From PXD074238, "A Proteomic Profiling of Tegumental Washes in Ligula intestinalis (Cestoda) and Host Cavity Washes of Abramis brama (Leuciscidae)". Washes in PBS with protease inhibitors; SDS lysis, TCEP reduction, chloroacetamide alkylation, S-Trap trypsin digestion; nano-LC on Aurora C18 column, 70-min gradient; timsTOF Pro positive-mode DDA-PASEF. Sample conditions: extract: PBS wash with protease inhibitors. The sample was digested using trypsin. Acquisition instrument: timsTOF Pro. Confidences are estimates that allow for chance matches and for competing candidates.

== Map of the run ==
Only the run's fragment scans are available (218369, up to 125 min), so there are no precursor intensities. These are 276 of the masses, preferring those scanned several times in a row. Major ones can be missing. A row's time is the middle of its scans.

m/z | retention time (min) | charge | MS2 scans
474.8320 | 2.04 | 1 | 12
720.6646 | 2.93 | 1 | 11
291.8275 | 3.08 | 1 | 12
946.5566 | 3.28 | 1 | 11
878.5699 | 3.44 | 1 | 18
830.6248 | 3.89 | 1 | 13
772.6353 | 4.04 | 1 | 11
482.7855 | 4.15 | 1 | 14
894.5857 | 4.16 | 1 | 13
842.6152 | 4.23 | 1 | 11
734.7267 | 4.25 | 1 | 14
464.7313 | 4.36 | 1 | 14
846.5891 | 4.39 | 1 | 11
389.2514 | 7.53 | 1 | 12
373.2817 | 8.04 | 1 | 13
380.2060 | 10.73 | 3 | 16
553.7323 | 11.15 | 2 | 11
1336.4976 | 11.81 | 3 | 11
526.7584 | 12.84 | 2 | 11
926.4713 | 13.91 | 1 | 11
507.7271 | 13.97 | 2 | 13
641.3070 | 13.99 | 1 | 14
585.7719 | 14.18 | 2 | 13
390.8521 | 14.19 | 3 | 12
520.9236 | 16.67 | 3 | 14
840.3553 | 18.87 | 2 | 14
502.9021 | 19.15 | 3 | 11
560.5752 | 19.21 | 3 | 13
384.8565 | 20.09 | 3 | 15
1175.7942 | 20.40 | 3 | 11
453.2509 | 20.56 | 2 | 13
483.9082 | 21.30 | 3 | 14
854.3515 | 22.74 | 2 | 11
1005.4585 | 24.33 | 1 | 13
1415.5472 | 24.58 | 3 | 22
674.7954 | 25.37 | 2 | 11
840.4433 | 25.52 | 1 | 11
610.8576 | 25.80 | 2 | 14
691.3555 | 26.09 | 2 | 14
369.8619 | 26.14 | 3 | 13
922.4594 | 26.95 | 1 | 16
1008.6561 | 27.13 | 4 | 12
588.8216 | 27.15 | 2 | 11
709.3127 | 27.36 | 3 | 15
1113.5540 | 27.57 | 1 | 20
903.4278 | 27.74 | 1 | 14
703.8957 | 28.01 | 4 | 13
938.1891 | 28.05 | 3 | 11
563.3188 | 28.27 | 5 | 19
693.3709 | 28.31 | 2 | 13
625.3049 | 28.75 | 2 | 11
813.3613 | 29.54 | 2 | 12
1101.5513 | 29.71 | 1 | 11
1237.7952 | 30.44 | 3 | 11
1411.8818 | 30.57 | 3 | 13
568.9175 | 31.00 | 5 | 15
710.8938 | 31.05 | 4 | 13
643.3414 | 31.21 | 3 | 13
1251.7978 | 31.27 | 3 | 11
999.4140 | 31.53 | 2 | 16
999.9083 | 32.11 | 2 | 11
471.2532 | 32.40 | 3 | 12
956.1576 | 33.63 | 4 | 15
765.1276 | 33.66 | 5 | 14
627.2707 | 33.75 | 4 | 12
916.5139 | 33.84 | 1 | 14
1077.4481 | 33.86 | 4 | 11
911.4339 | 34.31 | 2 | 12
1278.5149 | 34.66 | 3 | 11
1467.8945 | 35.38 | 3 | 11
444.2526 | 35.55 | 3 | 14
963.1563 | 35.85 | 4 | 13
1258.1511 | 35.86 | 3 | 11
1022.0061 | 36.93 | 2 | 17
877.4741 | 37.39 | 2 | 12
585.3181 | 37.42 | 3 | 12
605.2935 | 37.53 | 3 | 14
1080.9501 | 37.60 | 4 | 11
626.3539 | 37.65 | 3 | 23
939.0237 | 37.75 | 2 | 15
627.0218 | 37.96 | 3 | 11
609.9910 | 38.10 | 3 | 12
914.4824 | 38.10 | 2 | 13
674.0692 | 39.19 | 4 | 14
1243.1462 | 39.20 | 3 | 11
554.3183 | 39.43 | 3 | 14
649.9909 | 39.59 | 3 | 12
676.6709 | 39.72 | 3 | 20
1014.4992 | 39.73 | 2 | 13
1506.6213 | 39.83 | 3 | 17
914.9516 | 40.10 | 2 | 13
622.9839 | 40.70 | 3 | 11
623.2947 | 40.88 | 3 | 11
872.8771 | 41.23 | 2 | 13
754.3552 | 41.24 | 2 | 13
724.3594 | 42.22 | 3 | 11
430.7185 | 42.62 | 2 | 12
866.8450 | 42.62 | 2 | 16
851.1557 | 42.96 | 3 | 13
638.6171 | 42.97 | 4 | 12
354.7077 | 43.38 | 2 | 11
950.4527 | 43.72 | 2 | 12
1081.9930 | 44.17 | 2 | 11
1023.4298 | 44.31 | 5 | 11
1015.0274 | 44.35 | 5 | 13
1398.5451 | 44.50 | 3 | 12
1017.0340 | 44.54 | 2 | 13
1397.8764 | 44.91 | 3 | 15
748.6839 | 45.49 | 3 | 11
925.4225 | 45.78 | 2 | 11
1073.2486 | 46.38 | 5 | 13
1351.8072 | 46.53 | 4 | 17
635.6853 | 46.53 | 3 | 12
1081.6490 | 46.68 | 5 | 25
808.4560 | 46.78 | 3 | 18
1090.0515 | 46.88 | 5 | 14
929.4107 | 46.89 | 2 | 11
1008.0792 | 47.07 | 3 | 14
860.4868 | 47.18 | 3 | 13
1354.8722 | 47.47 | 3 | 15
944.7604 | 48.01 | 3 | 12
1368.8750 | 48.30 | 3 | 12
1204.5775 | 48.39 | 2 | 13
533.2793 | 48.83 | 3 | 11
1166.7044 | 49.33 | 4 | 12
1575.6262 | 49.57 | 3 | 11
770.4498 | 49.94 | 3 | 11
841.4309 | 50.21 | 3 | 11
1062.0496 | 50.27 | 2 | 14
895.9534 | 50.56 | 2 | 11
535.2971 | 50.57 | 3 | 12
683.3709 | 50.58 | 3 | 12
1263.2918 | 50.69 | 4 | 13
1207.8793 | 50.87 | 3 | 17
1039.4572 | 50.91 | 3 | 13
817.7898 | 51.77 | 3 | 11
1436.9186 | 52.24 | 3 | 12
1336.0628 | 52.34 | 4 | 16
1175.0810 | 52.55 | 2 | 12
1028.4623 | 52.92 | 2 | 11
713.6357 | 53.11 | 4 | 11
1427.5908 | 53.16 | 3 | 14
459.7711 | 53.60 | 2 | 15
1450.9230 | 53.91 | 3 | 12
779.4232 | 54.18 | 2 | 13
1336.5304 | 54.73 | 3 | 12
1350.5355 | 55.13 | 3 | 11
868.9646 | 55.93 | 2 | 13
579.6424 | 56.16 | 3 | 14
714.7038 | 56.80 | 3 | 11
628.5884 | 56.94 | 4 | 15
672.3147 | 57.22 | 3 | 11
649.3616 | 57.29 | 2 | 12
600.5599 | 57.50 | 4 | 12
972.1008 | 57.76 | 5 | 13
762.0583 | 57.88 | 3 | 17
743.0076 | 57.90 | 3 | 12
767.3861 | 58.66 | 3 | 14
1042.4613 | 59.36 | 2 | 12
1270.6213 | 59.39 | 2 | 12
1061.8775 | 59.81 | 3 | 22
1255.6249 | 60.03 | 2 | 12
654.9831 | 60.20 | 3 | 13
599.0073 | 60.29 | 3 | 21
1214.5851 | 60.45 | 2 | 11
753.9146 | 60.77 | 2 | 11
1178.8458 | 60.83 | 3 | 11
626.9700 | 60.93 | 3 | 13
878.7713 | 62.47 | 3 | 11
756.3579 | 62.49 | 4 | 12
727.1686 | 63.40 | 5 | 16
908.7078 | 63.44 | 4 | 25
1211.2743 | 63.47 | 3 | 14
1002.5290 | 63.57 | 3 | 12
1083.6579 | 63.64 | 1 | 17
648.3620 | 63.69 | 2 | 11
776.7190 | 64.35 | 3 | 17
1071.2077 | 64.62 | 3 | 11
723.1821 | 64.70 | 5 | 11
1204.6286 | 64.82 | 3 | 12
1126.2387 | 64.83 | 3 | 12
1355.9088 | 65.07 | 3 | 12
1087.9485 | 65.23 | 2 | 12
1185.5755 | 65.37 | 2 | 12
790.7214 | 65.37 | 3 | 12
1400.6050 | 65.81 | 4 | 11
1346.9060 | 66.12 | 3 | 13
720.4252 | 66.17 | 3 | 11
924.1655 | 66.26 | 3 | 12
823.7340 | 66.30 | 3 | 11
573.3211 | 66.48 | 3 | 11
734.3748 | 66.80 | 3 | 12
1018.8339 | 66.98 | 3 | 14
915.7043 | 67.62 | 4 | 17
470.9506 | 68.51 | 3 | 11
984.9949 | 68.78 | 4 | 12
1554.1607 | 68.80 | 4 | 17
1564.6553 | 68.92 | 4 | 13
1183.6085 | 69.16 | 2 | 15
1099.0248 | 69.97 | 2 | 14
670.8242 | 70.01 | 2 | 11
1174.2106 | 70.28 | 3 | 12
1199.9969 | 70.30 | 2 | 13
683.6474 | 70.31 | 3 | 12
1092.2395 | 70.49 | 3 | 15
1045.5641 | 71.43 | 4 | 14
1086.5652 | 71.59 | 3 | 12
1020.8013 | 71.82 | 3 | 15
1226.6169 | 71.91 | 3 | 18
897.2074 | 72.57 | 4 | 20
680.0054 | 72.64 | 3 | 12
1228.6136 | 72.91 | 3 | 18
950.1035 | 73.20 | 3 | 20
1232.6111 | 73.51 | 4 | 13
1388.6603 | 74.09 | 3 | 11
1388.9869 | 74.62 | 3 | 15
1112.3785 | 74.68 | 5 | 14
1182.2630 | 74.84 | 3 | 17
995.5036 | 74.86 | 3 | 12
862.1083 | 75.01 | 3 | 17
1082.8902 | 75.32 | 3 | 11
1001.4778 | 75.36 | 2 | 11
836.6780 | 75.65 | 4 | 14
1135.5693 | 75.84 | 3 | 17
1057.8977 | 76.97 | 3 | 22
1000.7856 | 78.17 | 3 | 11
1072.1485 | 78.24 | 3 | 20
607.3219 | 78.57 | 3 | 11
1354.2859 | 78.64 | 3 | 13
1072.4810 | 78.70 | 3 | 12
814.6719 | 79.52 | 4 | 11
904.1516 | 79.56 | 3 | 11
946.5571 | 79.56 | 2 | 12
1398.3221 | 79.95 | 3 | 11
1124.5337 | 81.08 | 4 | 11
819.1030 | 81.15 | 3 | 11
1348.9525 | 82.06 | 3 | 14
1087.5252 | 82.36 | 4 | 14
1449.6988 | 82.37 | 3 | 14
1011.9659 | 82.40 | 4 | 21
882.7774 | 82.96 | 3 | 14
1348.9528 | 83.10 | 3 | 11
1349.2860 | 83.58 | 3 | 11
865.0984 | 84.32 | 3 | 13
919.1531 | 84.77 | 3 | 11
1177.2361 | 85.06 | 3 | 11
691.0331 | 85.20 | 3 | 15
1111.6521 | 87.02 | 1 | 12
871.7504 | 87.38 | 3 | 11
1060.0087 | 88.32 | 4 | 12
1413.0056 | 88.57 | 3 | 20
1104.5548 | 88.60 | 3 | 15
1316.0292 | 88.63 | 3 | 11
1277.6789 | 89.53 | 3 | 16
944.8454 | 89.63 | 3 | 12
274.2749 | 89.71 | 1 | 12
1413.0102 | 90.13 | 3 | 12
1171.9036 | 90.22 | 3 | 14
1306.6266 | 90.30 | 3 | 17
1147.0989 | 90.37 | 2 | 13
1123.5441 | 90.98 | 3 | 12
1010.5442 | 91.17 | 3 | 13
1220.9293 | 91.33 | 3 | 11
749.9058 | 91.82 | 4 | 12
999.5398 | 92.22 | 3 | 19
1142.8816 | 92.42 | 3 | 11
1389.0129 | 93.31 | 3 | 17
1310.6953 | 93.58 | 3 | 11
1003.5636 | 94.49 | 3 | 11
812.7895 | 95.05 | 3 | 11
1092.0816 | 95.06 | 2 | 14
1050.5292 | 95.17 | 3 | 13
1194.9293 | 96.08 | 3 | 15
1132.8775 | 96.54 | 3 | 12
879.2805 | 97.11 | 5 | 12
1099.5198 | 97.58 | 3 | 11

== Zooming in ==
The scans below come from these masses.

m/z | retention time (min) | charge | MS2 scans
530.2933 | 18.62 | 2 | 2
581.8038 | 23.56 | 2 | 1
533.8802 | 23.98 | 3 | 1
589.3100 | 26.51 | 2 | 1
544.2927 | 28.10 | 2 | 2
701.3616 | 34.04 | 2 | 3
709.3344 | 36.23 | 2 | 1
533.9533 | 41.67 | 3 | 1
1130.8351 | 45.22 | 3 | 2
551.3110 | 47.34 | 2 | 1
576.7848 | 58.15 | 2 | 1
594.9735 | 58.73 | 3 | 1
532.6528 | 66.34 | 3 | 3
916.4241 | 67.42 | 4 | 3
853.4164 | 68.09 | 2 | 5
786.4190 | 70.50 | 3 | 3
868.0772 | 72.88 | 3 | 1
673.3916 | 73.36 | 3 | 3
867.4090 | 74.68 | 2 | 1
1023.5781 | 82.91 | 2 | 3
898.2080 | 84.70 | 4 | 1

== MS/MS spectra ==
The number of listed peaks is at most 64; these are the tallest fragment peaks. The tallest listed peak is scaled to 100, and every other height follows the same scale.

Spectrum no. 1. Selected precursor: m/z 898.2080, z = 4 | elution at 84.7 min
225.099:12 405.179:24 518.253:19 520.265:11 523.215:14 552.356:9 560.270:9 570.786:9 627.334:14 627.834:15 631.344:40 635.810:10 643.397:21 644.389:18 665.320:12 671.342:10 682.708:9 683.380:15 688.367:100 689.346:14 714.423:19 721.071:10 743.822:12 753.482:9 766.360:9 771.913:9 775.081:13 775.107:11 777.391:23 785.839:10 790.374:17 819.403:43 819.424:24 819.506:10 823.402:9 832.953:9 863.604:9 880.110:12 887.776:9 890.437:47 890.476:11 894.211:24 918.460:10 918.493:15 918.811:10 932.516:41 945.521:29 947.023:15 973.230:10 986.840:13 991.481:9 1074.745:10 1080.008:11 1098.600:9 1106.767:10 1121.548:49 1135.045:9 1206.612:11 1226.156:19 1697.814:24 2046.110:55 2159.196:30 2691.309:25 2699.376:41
Ion assignments: y3 405.179, y4 518.253, y5 631.344, y6 688.367, y7 819.403, y8 890.437, y9 991.481, y15 1697.814, b2 225.099, b6 777.391, b14^2 832.953, b20^3 775.081, y6-NH3 671.342, y10-NH3 1121.548, internal PGIYE 560.270
Call: HSLYYIYTALSRPVDLPGIYEFTAMGLLDDR 70%; HSLYYIYTALSRPVNLPGIYEFTAMGLLDDR at M+1 15%

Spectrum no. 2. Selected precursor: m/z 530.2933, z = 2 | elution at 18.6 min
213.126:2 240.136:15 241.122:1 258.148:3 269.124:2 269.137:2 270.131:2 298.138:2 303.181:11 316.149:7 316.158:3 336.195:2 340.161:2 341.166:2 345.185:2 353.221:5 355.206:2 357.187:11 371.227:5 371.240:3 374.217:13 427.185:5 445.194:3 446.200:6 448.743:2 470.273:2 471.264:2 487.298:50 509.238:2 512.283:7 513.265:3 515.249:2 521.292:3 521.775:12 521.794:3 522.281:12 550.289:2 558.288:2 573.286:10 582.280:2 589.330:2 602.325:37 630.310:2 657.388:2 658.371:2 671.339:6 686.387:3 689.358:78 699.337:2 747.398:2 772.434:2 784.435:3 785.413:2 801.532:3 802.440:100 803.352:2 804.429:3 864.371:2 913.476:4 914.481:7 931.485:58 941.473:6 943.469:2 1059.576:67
Ion assignments: y2 303.181, y3 374.217, y4 487.298, y5 602.325, y6 689.358, y6^2 345.185, y7 802.440, y8 931.485, b2 258.148, b3 371.227, b5 573.286, y3-NH3 357.187, y4-NH3 470.273, y6-H2O 671.339, y7-H2O 784.435, y7-NH3 785.413, y8-H2O 913.476, b2-H2O 240.136, b2-NH3 241.122, b3-H2O 353.221, p-H2O^2 521.292, p-NH3^2 521.775, p 1059.576, internal LSD-H2O 298.138, internal LSD 316.149, internal ELSD 445.194, p-H2O^2 M+1 521.794, p-NH3^2 M+1 522.281
Call: KELSDIAQR 99%

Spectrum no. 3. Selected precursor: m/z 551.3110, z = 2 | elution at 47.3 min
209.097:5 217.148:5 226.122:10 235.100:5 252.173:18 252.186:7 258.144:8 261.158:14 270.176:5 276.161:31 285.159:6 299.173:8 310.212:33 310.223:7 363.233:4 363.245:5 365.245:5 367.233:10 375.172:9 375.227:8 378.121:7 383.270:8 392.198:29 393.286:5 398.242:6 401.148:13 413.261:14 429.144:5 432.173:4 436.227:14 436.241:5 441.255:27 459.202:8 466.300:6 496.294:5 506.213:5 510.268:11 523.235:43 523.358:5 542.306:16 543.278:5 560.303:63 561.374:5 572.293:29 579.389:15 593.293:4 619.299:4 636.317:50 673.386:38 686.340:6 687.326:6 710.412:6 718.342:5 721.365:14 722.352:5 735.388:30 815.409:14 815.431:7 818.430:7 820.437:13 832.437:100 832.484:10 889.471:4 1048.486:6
Ion assignments: y2 261.158, y3 392.198, y4 523.235, y5 636.317, y6 735.388, y7 832.437, b3 367.233, b4 466.300, b5 579.389, y3-NH3 375.172, y4-NH3 506.213, y5-NH3 619.299, y7-NH3 815.409, b2-H2O 252.173, b5-H2O 561.374, p-H2O^2 542.306, internal PVL 310.212, internal PVLM 441.255, internal PVLMM 572.293, internal PVLMMN 686.340
Call: (+27.99)-IKPVLMMNK 85%

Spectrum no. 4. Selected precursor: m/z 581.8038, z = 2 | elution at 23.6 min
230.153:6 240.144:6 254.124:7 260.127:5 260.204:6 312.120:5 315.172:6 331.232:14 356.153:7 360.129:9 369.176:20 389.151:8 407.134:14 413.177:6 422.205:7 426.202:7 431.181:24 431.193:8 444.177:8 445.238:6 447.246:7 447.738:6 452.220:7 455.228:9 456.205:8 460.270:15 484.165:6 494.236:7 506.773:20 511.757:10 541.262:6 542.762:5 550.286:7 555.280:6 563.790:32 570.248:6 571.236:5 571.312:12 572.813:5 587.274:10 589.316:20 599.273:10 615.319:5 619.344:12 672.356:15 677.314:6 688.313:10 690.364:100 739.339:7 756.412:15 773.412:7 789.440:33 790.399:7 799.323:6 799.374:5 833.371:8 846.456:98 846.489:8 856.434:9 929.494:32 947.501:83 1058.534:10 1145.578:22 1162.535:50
Ion assignments: y3 331.232, y4 460.270, y5 589.316, y6 690.364, y7 789.440, y8 846.456, y9 947.501, y5-H2O 571.312, y6-H2O 672.356, y9-H2O 929.494, b4-H2O 356.153, b5-H2O 455.228, b5-NH3 456.205
Call: NTTGVTEEALK 99%

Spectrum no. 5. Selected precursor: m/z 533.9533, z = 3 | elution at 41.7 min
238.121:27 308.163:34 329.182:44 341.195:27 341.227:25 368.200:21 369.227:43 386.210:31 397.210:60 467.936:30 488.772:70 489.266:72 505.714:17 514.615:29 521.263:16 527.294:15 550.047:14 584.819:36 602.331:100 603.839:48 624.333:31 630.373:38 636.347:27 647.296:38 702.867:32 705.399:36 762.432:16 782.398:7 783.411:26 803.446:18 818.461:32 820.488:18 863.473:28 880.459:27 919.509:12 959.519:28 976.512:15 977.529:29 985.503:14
Ion assignments: y3 341.195, y8 818.461, y9 919.509, y10^2 488.772, y12^2 602.331, b4 397.210, b6 624.333, b8 782.398, y10-NH3 959.519, internal TIN 329.182
Call: (-17.03)-QATINIGTIGHVAHGK 50%

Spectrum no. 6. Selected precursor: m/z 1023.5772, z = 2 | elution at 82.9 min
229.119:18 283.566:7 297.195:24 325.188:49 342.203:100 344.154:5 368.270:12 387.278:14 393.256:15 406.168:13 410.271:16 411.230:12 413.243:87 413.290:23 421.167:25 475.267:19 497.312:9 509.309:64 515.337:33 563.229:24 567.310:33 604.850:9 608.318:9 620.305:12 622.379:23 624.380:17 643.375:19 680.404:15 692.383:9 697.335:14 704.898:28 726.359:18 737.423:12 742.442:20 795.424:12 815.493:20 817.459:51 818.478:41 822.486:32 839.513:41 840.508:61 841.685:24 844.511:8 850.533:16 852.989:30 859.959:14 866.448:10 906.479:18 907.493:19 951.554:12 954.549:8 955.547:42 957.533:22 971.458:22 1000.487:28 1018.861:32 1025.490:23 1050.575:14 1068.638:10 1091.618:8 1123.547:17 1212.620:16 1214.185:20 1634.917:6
Ion assignments: y3 387.278, y4 515.337, y7 839.513, y8 954.549, y14^2 817.459, y15^2 852.989, b2 229.119, b3 342.203, b4 413.243, b7 737.423, y7-NH3 822.486, internal PLN 325.188, internal PLNLEI 680.404
Call: (+27.99)-SLLAPLNLEIDPNIQIVR 40%

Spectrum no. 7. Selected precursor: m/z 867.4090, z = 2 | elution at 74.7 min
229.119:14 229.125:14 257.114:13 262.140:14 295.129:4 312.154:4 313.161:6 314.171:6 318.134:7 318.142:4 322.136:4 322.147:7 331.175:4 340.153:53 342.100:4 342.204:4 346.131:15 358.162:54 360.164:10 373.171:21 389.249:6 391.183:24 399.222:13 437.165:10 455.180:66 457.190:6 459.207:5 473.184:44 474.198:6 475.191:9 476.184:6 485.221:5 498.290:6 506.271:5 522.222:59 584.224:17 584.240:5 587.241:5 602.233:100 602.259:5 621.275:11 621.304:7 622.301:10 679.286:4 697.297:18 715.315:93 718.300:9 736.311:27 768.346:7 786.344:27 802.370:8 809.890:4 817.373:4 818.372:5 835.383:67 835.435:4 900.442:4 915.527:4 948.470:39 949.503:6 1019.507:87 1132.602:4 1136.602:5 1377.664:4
Ion assignments: y2 262.140, y3 391.183, y4 522.222, y6 736.311, y7 835.383, y8 948.470, y9 1019.507, y10 1132.602, b2 257.114, b3 358.162, b4 473.184, b5 602.233, b6 715.315, b7 786.344, y3-H2O 373.171, y6-H2O 718.300, y7-H2O 817.373, y7-NH3 818.372, b3-H2O 340.153, b4-H2O 455.180, b5-H2O 584.224, b6-H2O 697.297, b7-H2O 768.346, a2 229.119, internal ELA 314.171, internal ALVD 399.222, internal LTDE 459.207
Call: (+27.99)-DLTDELALVDVMEDK 90%

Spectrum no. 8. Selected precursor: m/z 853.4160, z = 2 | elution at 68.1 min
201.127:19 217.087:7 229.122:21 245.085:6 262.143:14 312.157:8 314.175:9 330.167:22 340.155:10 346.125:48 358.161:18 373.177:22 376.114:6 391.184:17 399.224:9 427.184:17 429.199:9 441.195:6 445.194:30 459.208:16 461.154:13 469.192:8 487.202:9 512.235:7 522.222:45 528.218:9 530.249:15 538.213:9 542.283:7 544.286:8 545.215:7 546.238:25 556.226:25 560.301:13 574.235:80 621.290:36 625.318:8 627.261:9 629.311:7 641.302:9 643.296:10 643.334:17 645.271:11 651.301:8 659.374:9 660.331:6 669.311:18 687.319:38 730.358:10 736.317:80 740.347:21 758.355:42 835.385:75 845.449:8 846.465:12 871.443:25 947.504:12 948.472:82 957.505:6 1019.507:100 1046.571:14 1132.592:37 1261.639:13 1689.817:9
Against scan 7, the neutral mass is about 27.99 Da lighter. The peaks in common include that scan's y2, y3, y4, y6, y7, y8, y9 and y10. Shifted by that mass: scan 7's b2 to 229.122, b3 to 330.167, b4 to 445.194, b5 to 574.235, b6 to 687.319.
Ion assignments: y2 262.143, y3 391.184, y4 522.222, y5 621.290, y6 736.317, y7 835.385, y8 948.472, y9 1019.507, y10 1132.592, y11 1261.639, b2 229.122, b3 330.167, b4 445.194, b5 574.235, b6 687.319, b7 758.355, b8 871.443, y3-H2O 373.177, y13-H2O^2 730.358, b3-H2O 312.157, b4-H2O 427.184, b5-H2O 556.226, b6-H2O 669.311, b7-H2O 740.347, a2 201.127, a5 546.238, internal TDE 346.125, internal DEL 358.161, internal ALVD 399.224, internal DELA 429.199, internal LTDE 459.208
Call: DLTDELALVDVMEDK 99%

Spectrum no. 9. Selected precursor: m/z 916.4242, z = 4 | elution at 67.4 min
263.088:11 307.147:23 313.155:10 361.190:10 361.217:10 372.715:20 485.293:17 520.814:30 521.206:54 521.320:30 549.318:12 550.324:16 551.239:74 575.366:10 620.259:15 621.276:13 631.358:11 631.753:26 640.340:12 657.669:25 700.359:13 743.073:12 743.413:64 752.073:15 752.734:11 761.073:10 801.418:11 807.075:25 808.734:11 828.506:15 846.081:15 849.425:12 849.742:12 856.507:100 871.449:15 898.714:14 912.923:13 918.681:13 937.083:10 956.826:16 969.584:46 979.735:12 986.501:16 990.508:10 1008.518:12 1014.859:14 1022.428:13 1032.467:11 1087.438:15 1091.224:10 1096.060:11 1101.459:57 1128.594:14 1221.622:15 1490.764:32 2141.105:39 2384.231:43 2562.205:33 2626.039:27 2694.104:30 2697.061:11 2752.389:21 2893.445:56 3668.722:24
Ion assignments: y2 307.147, y9 1101.459, y9^2 551.239, y23 2694.104, y23^3 898.714, b7 743.413, b8 856.507, b9 969.584, b9^2 485.293, b10^2 520.814, b11^2 549.318, b14 1490.764, b22^3 801.418, b23 2562.205, b22-H2O 2384.231, a8 828.506, b10^2 M+1 521.320
Call: RPYGVGLLIAGYDDMGPHIFQTC(+57.02)PSANYFDC(+57.02)K 90%

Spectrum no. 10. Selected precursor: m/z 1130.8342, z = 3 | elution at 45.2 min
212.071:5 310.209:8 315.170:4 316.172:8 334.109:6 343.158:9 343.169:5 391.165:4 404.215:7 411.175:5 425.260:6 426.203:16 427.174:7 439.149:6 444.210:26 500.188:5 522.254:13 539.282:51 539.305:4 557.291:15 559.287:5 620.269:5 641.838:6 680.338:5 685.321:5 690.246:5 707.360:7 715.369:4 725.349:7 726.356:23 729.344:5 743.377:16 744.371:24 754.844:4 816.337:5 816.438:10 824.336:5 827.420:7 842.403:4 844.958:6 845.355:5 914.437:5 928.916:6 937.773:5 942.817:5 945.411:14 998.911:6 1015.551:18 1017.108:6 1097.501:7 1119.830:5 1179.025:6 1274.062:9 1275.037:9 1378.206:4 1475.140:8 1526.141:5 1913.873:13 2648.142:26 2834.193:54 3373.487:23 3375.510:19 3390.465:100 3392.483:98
Ion assignments: y23^2 1274.062, y24 2648.142, y25 2834.193, b3 343.158, b4 444.210, b5 557.291, b6 743.377, y16-H2O^2 928.916, y17-H2O 1913.873, b4-H2O 426.203, b4-NH3 427.174, b5-H2O 539.282, b6-H2O 725.349, b6-NH3 726.356, b8-NH3 914.437, a3 315.170
Call: DNLTLWTSDIQGDGEEQSKTAPQDAEEEK(+27.99)Q 10%; DNLTLWTSDIQGDGEEQS(+27.99)KTAPQDAEEEKQ 10%; DNLTLWTS(+27.99)DIQGDGEEQSKTAPQDAEEEKQ 10%

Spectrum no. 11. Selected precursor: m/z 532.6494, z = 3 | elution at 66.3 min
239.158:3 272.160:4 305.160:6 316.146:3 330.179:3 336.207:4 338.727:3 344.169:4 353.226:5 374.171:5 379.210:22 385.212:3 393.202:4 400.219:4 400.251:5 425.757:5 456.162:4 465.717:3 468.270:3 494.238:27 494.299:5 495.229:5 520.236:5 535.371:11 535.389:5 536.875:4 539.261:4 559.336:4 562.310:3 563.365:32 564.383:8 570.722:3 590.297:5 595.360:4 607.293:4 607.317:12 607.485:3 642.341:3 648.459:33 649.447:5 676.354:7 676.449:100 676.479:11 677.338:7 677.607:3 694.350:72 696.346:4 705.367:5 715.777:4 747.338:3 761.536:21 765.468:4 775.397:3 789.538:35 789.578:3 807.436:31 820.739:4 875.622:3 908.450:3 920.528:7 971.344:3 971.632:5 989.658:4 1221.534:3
Ion assignments: none made
Call: no confident match

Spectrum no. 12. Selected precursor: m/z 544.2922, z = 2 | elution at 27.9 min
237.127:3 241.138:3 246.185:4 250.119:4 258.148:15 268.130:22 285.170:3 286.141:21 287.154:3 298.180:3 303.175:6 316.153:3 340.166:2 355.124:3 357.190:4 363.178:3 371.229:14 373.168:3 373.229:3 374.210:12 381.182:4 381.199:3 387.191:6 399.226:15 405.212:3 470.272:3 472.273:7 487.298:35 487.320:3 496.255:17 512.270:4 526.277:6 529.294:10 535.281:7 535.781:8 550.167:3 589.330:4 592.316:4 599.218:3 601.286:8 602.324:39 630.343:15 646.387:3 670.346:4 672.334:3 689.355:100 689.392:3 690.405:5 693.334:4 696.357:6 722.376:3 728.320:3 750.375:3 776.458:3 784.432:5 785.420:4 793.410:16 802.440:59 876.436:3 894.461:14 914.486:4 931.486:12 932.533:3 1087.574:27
Relative to scan 2, the neutral mass is about 28.00 Da heavier. Shared peaks include scan 2's y2, y3, y4, y5, y6, y7 and y8. Shifted by that mass: scan 2's b2 to 286.141, b3 to 399.226, b5 to 601.286.
Ion assignments: y2 303.175, y3 374.210, y4 487.298, y5 602.324, y6 689.355, y7 802.440, y8 931.486, b2 286.141, b3 399.226, b5 601.286, b7 785.420, y3-NH3 357.190, y4-NH3 470.272, y6-NH3 672.334, y7-H2O 784.432, b2-H2O 268.130, b6-H2O 696.357, a2 258.148, a3 371.229, p-H2O^2 535.281, p-NH3^2 535.781, p 1087.574
Call: K(+27.99)ELSDIAQR 65%; (+27.99)-KELSDIAQR 25%

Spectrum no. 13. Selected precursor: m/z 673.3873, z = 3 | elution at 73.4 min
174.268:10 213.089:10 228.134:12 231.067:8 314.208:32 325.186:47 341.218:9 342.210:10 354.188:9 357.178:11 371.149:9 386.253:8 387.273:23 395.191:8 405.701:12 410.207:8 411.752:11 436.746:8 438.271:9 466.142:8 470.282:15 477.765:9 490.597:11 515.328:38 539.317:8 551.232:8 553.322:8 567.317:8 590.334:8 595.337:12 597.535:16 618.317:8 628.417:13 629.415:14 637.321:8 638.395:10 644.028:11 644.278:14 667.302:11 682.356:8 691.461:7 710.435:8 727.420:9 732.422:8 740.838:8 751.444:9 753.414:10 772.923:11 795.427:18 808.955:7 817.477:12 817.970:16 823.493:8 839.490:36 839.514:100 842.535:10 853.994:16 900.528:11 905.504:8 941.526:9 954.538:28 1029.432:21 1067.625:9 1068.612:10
Ion assignments: y3 387.273, y4 515.328, y5 628.417, y7 839.514, y8 954.538, y9 1067.625, y14^2 817.477, b3 314.208, y7-NH3^2 411.752, y14-NH3^2 808.955, y16-H2O^2 900.528, internal PLN 325.186, internal LNL 341.218, internal NLE 357.178, internal PLNL 438.271, internal PLNLE 567.317
Call: SLLAPLNLEIDPNIQIVR 90%

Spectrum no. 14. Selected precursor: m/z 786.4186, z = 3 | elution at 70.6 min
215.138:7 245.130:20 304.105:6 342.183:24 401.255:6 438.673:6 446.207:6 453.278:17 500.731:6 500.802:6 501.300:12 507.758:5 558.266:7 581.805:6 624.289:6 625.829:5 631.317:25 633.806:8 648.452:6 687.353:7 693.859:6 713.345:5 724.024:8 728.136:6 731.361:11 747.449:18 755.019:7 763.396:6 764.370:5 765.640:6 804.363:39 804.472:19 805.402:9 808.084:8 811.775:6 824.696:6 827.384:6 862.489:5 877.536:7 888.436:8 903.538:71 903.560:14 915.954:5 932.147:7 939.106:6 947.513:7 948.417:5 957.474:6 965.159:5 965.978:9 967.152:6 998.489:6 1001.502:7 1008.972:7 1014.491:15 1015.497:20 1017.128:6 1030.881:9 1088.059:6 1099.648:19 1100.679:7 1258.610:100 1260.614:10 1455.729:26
Ion assignments: y7 804.363, y9 1014.491, y9^2 507.758, y11 1258.610, y18^2 947.513, b8 747.449, b9 804.472, b10 903.538, b11^2 500.802, b12 1099.648, internal PFP 342.183
Call: AVVHGVLAGVPVPFPIPIDDGC(+57.02)K 90%

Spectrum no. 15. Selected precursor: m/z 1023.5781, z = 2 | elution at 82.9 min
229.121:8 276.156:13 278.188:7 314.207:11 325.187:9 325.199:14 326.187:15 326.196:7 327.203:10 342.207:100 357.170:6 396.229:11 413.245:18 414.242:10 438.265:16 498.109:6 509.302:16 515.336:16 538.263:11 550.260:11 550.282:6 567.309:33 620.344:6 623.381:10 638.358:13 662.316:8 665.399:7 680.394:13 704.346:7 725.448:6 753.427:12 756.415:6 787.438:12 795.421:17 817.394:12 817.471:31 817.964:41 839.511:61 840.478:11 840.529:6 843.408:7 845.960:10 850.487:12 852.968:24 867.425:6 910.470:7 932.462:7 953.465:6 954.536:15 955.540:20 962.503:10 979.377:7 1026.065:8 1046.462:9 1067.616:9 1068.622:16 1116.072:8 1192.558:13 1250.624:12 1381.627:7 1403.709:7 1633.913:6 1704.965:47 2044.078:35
Against scan 13, the neutral mass is about 28.00 Da heavier. Recurring here: that scan's y4, y7, y8, y9 and y14^2. Shifted by that mass: scan 13's b3 to 342.207.
Ion assignments: y4 515.336, y7 839.511, y8 954.536, y9 1067.616, y14 1633.913, y14^2 817.471, y15 1704.965, b2 229.121, b3 342.207, b4 413.245, b6 623.381, b8 850.487, b9-NH3 962.503, a3 314.207, internal PLN 325.187, internal PNIQIV 665.399
Call: (+27.99)-SLLAPLNLEIDPNIQIVR 85%

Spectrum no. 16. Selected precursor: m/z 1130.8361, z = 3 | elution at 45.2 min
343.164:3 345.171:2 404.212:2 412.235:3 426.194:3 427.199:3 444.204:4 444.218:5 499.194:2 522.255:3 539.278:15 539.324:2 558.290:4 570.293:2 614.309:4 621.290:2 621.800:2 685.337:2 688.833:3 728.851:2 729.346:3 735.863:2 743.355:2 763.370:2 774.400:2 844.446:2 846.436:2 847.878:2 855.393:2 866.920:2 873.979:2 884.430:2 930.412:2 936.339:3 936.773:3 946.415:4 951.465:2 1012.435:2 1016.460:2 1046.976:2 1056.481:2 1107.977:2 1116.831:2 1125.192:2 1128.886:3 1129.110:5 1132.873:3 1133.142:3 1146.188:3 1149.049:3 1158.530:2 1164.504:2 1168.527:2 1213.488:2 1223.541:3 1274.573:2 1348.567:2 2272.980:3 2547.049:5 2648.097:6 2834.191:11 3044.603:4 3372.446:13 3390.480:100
Ion assignments: y3 404.212, y23 2547.049, y24 2648.097, y25 2834.191, b3 343.164, b4 444.204, b6 743.355, b4-H2O 426.194, b5-H2O 539.278, b9-H2O 1056.481, p 3390.480
Call: DNLTLWTS(+27.99)DIQGDGEEQSKTAPQDAEEEKQ 10%; DNLTLWTSDIQGDGEEQS(+27.99)KTAPQDAEEEKQ 10%; DNLTLWTSDIQGDGEEQSKTAPQDAEEEK(+27.99)Q 5%

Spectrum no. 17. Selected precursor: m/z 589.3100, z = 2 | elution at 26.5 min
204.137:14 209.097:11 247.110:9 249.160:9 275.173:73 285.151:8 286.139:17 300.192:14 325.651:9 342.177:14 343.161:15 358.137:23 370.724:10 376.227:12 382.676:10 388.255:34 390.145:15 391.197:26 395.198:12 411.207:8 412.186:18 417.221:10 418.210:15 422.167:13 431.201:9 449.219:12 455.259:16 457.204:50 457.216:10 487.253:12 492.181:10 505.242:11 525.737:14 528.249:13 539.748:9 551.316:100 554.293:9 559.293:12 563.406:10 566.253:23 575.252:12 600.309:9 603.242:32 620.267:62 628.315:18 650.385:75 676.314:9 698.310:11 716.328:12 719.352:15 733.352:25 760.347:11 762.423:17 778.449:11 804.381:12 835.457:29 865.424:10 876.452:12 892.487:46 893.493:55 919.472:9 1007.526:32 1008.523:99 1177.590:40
Ion assignments: y2 204.137, y3 275.173, y4 388.255, y5 551.316, y6 650.385, y7 778.449, y8 835.457, y9 892.487, y10 1007.526, b3 286.139, b4 343.161, b6 528.249, internal GGQV 342.177, internal DGGQ 358.137, internal QVY 391.197
Call: AVDGGQVYIAGK 99%

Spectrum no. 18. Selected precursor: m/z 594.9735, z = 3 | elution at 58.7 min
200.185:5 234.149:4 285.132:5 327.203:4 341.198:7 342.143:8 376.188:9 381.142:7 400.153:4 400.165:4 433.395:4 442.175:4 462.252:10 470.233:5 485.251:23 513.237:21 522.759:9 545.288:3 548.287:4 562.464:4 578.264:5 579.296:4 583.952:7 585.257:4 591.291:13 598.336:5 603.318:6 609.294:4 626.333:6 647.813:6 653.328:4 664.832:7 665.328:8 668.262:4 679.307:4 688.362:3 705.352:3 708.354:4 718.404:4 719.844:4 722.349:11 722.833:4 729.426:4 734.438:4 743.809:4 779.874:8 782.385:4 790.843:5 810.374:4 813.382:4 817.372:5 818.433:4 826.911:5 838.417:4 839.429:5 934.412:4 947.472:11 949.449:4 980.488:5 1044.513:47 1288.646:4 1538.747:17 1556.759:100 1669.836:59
Ion assignments: y2 234.149, y4 462.252, y6 705.352, y7 818.433, y8 947.472, y9 1044.513, y9^2 522.759, y10^2 591.291, y11^2 664.832, y12^2 722.349, y13 1556.759, y14 1669.836, y13-H2O 1538.747, y14-NH3^2 826.911, internal LDF 376.188, internal DFH 400.165, y11^2 M+1 665.328
Call: LLLDFHPELQDLDSK 99%

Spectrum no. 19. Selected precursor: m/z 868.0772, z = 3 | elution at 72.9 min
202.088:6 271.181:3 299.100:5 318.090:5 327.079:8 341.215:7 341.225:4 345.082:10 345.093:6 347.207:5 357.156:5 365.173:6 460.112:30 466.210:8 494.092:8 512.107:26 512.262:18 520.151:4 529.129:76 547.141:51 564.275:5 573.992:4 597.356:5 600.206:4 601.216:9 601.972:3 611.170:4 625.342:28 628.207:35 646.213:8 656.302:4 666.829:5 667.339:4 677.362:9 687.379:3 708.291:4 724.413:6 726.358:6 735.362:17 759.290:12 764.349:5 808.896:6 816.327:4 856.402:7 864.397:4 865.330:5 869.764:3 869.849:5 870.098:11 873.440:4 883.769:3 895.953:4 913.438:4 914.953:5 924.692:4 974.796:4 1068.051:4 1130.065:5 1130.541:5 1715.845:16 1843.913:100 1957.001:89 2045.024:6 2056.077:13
Ion assignments: y5 564.275, y6 677.362, y12^2 666.829, y13^2 735.362, y14^2 808.896, y15 1715.845, y17 1843.913, y18 1957.001, y19 2056.077, b3 345.082, b4 460.112, b5 547.141, b6 646.213, b7 759.290, b8 816.327, y13-H2O^2 726.358, b3-H2O 327.079, b5-H2O 529.129, b6-H2O 628.207, internal NLI 341.215, internal PMEANL 656.302
Call: C(+57.02)SN(-17.03)DSVLGAVFHPMEANLIVTC(+57.02)GK 75%

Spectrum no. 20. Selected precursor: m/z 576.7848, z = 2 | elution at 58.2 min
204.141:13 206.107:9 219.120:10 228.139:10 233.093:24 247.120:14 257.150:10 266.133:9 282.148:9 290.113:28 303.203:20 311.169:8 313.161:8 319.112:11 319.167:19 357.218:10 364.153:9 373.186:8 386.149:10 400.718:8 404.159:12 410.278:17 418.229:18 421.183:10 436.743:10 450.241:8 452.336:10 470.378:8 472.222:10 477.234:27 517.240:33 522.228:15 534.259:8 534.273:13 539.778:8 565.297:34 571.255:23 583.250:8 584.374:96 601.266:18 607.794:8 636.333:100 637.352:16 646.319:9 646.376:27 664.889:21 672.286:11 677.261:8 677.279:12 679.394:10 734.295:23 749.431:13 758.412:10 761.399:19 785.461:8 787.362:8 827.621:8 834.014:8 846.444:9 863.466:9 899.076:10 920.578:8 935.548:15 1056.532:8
Ion assignments: y3 303.203, y4 418.229, y5 565.297, y6 636.333, y7 749.431, y8 863.466, y10^2 534.273, b2 233.093, b3 290.113, b4 404.159, b5 517.240, y8-NH3 846.444, b4-H2O 386.149, b6-NH3 571.255
Call: (+27.99)-GFGNIAFDVGK 90%

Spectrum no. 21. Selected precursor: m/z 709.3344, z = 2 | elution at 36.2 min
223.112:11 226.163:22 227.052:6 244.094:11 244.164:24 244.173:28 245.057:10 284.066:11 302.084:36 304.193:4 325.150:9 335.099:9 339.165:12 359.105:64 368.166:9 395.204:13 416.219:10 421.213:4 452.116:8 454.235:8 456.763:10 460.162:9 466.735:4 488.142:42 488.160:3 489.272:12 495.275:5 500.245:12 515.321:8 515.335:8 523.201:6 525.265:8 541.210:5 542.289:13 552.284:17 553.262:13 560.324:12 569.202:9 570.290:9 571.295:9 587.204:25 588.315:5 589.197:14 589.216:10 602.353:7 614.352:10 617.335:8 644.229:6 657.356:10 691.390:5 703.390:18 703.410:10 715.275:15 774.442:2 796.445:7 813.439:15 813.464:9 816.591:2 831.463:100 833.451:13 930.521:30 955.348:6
Ion assignments: y2 244.164, y5 515.321, y6 602.353, y7 703.390, y8 774.442, y9 831.463, y10 930.521, b2 245.057, b3 302.084, b4 359.105, b5 488.142, b6 587.204, b7 644.229, b8 715.275, y9-H2O 813.439, y10-H2O^2 456.763, b2-H2O 227.052, b3-H2O 284.066, b6-H2O 569.202, internal GGE 244.094
Call: C(+39.99)TGGEVGATSSLAPK 75%

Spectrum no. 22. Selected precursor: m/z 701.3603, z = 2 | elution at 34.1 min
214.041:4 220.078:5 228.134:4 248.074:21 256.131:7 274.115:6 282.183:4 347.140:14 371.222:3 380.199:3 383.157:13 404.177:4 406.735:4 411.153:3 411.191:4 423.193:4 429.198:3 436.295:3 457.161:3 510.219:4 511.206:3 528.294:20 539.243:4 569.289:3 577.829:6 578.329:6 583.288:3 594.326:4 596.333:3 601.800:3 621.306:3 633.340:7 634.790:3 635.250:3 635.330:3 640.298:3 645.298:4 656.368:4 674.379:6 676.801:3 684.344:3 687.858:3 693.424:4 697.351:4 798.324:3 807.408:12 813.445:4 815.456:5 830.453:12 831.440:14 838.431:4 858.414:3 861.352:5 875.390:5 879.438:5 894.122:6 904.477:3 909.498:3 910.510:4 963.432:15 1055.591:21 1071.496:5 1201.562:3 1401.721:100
Ion assignments: y7 830.453, y9 1055.591, y9^2 528.294, y10^2 577.829, b2 248.074, b3 347.140, b9 1071.496, a2 220.078, p 1401.721, y10^2 M+1 578.329
Call: SC(+57.02)VPKPIEC(+57.02)LAK 35%

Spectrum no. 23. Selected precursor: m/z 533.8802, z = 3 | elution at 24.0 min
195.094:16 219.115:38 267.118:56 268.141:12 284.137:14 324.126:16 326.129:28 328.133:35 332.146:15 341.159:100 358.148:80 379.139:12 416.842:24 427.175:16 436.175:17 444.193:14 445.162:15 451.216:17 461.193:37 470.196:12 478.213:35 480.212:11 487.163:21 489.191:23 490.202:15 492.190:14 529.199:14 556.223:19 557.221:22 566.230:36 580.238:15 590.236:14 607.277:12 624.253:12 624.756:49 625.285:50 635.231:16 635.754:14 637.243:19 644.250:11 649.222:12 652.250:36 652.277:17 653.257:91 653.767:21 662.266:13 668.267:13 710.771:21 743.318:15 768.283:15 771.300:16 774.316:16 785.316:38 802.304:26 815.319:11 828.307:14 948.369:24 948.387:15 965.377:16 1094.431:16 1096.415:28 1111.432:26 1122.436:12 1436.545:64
Ion assignments: y2 284.137, y3 341.159, y4 478.213, y5 625.285, y6 785.316, y7 948.387, y8 1111.432, y8^2 556.223, y9^2 624.756, y9^3 416.842, y10^2 653.257, y11 1436.545, b4 489.191, b5 652.250, b6 815.319, b8 1122.436, y3-NH3 324.126, y4-NH3 461.193, y6-NH3 768.283, y8-NH3 1094.431, a2 267.118, internal MGH 326.129, internal HGH 332.146, internal GHY 358.148, internal YYC(+57.02) 487.163
Call: YMGHYYC(+57.02)FHGHQ 99%

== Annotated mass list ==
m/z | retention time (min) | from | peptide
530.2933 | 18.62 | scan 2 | KELSDIAQR
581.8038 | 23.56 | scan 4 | NTTGVTEEALK
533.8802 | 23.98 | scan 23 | YMGHYYC(+57.02)FHGHQ
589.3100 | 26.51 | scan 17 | AVDGGQVYIAGK
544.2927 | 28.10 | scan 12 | K(+27.99)ELSDIAQR (site uncertain)
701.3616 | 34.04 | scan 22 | SC(+57.02)VPKPIEC(+57.02)LAK (only a guess)
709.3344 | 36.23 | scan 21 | C(+39.99)TGGEVGATSSLAPK (uncertain)
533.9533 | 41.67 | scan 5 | (-17.03)-QATINIGTIGHVAHGK (only a guess)
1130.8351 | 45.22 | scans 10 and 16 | DNLTLWTSDIQGDGEEQSKTAPQDAEEEK(+27.99)Q (only a guess)
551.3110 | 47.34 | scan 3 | (+27.99)-IKPVLMMNK
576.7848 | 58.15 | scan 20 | (+27.99)-GFGNIAFDVGK
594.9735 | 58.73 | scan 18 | LLLDFHPELQDLDSK
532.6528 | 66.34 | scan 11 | unknown
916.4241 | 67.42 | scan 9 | RPYGVGLLIAGYDDMGPHIFQTC(+57.02)PSANYFDC(+57.02)K
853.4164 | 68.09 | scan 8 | DLTDELALVDVMEDK
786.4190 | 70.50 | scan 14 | AVVHGVLAGVPVPFPIPIDDGC(+57.02)K
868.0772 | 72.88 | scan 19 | C(+57.02)SN(-17.03)DSVLGAVFHPMEANLIVTC(+57.02)GK (uncertain)
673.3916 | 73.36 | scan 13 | SLLAPLNLEIDPNIQIVR
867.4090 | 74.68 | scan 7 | (+27.99)-DLTDELALVDVMEDK
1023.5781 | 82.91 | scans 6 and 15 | (+27.99)-SLLAPLNLEIDPNIQIVR
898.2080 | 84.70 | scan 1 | HSLYYIYTALSRPVDLPGIYEFTAMGLLDDR (uncertain)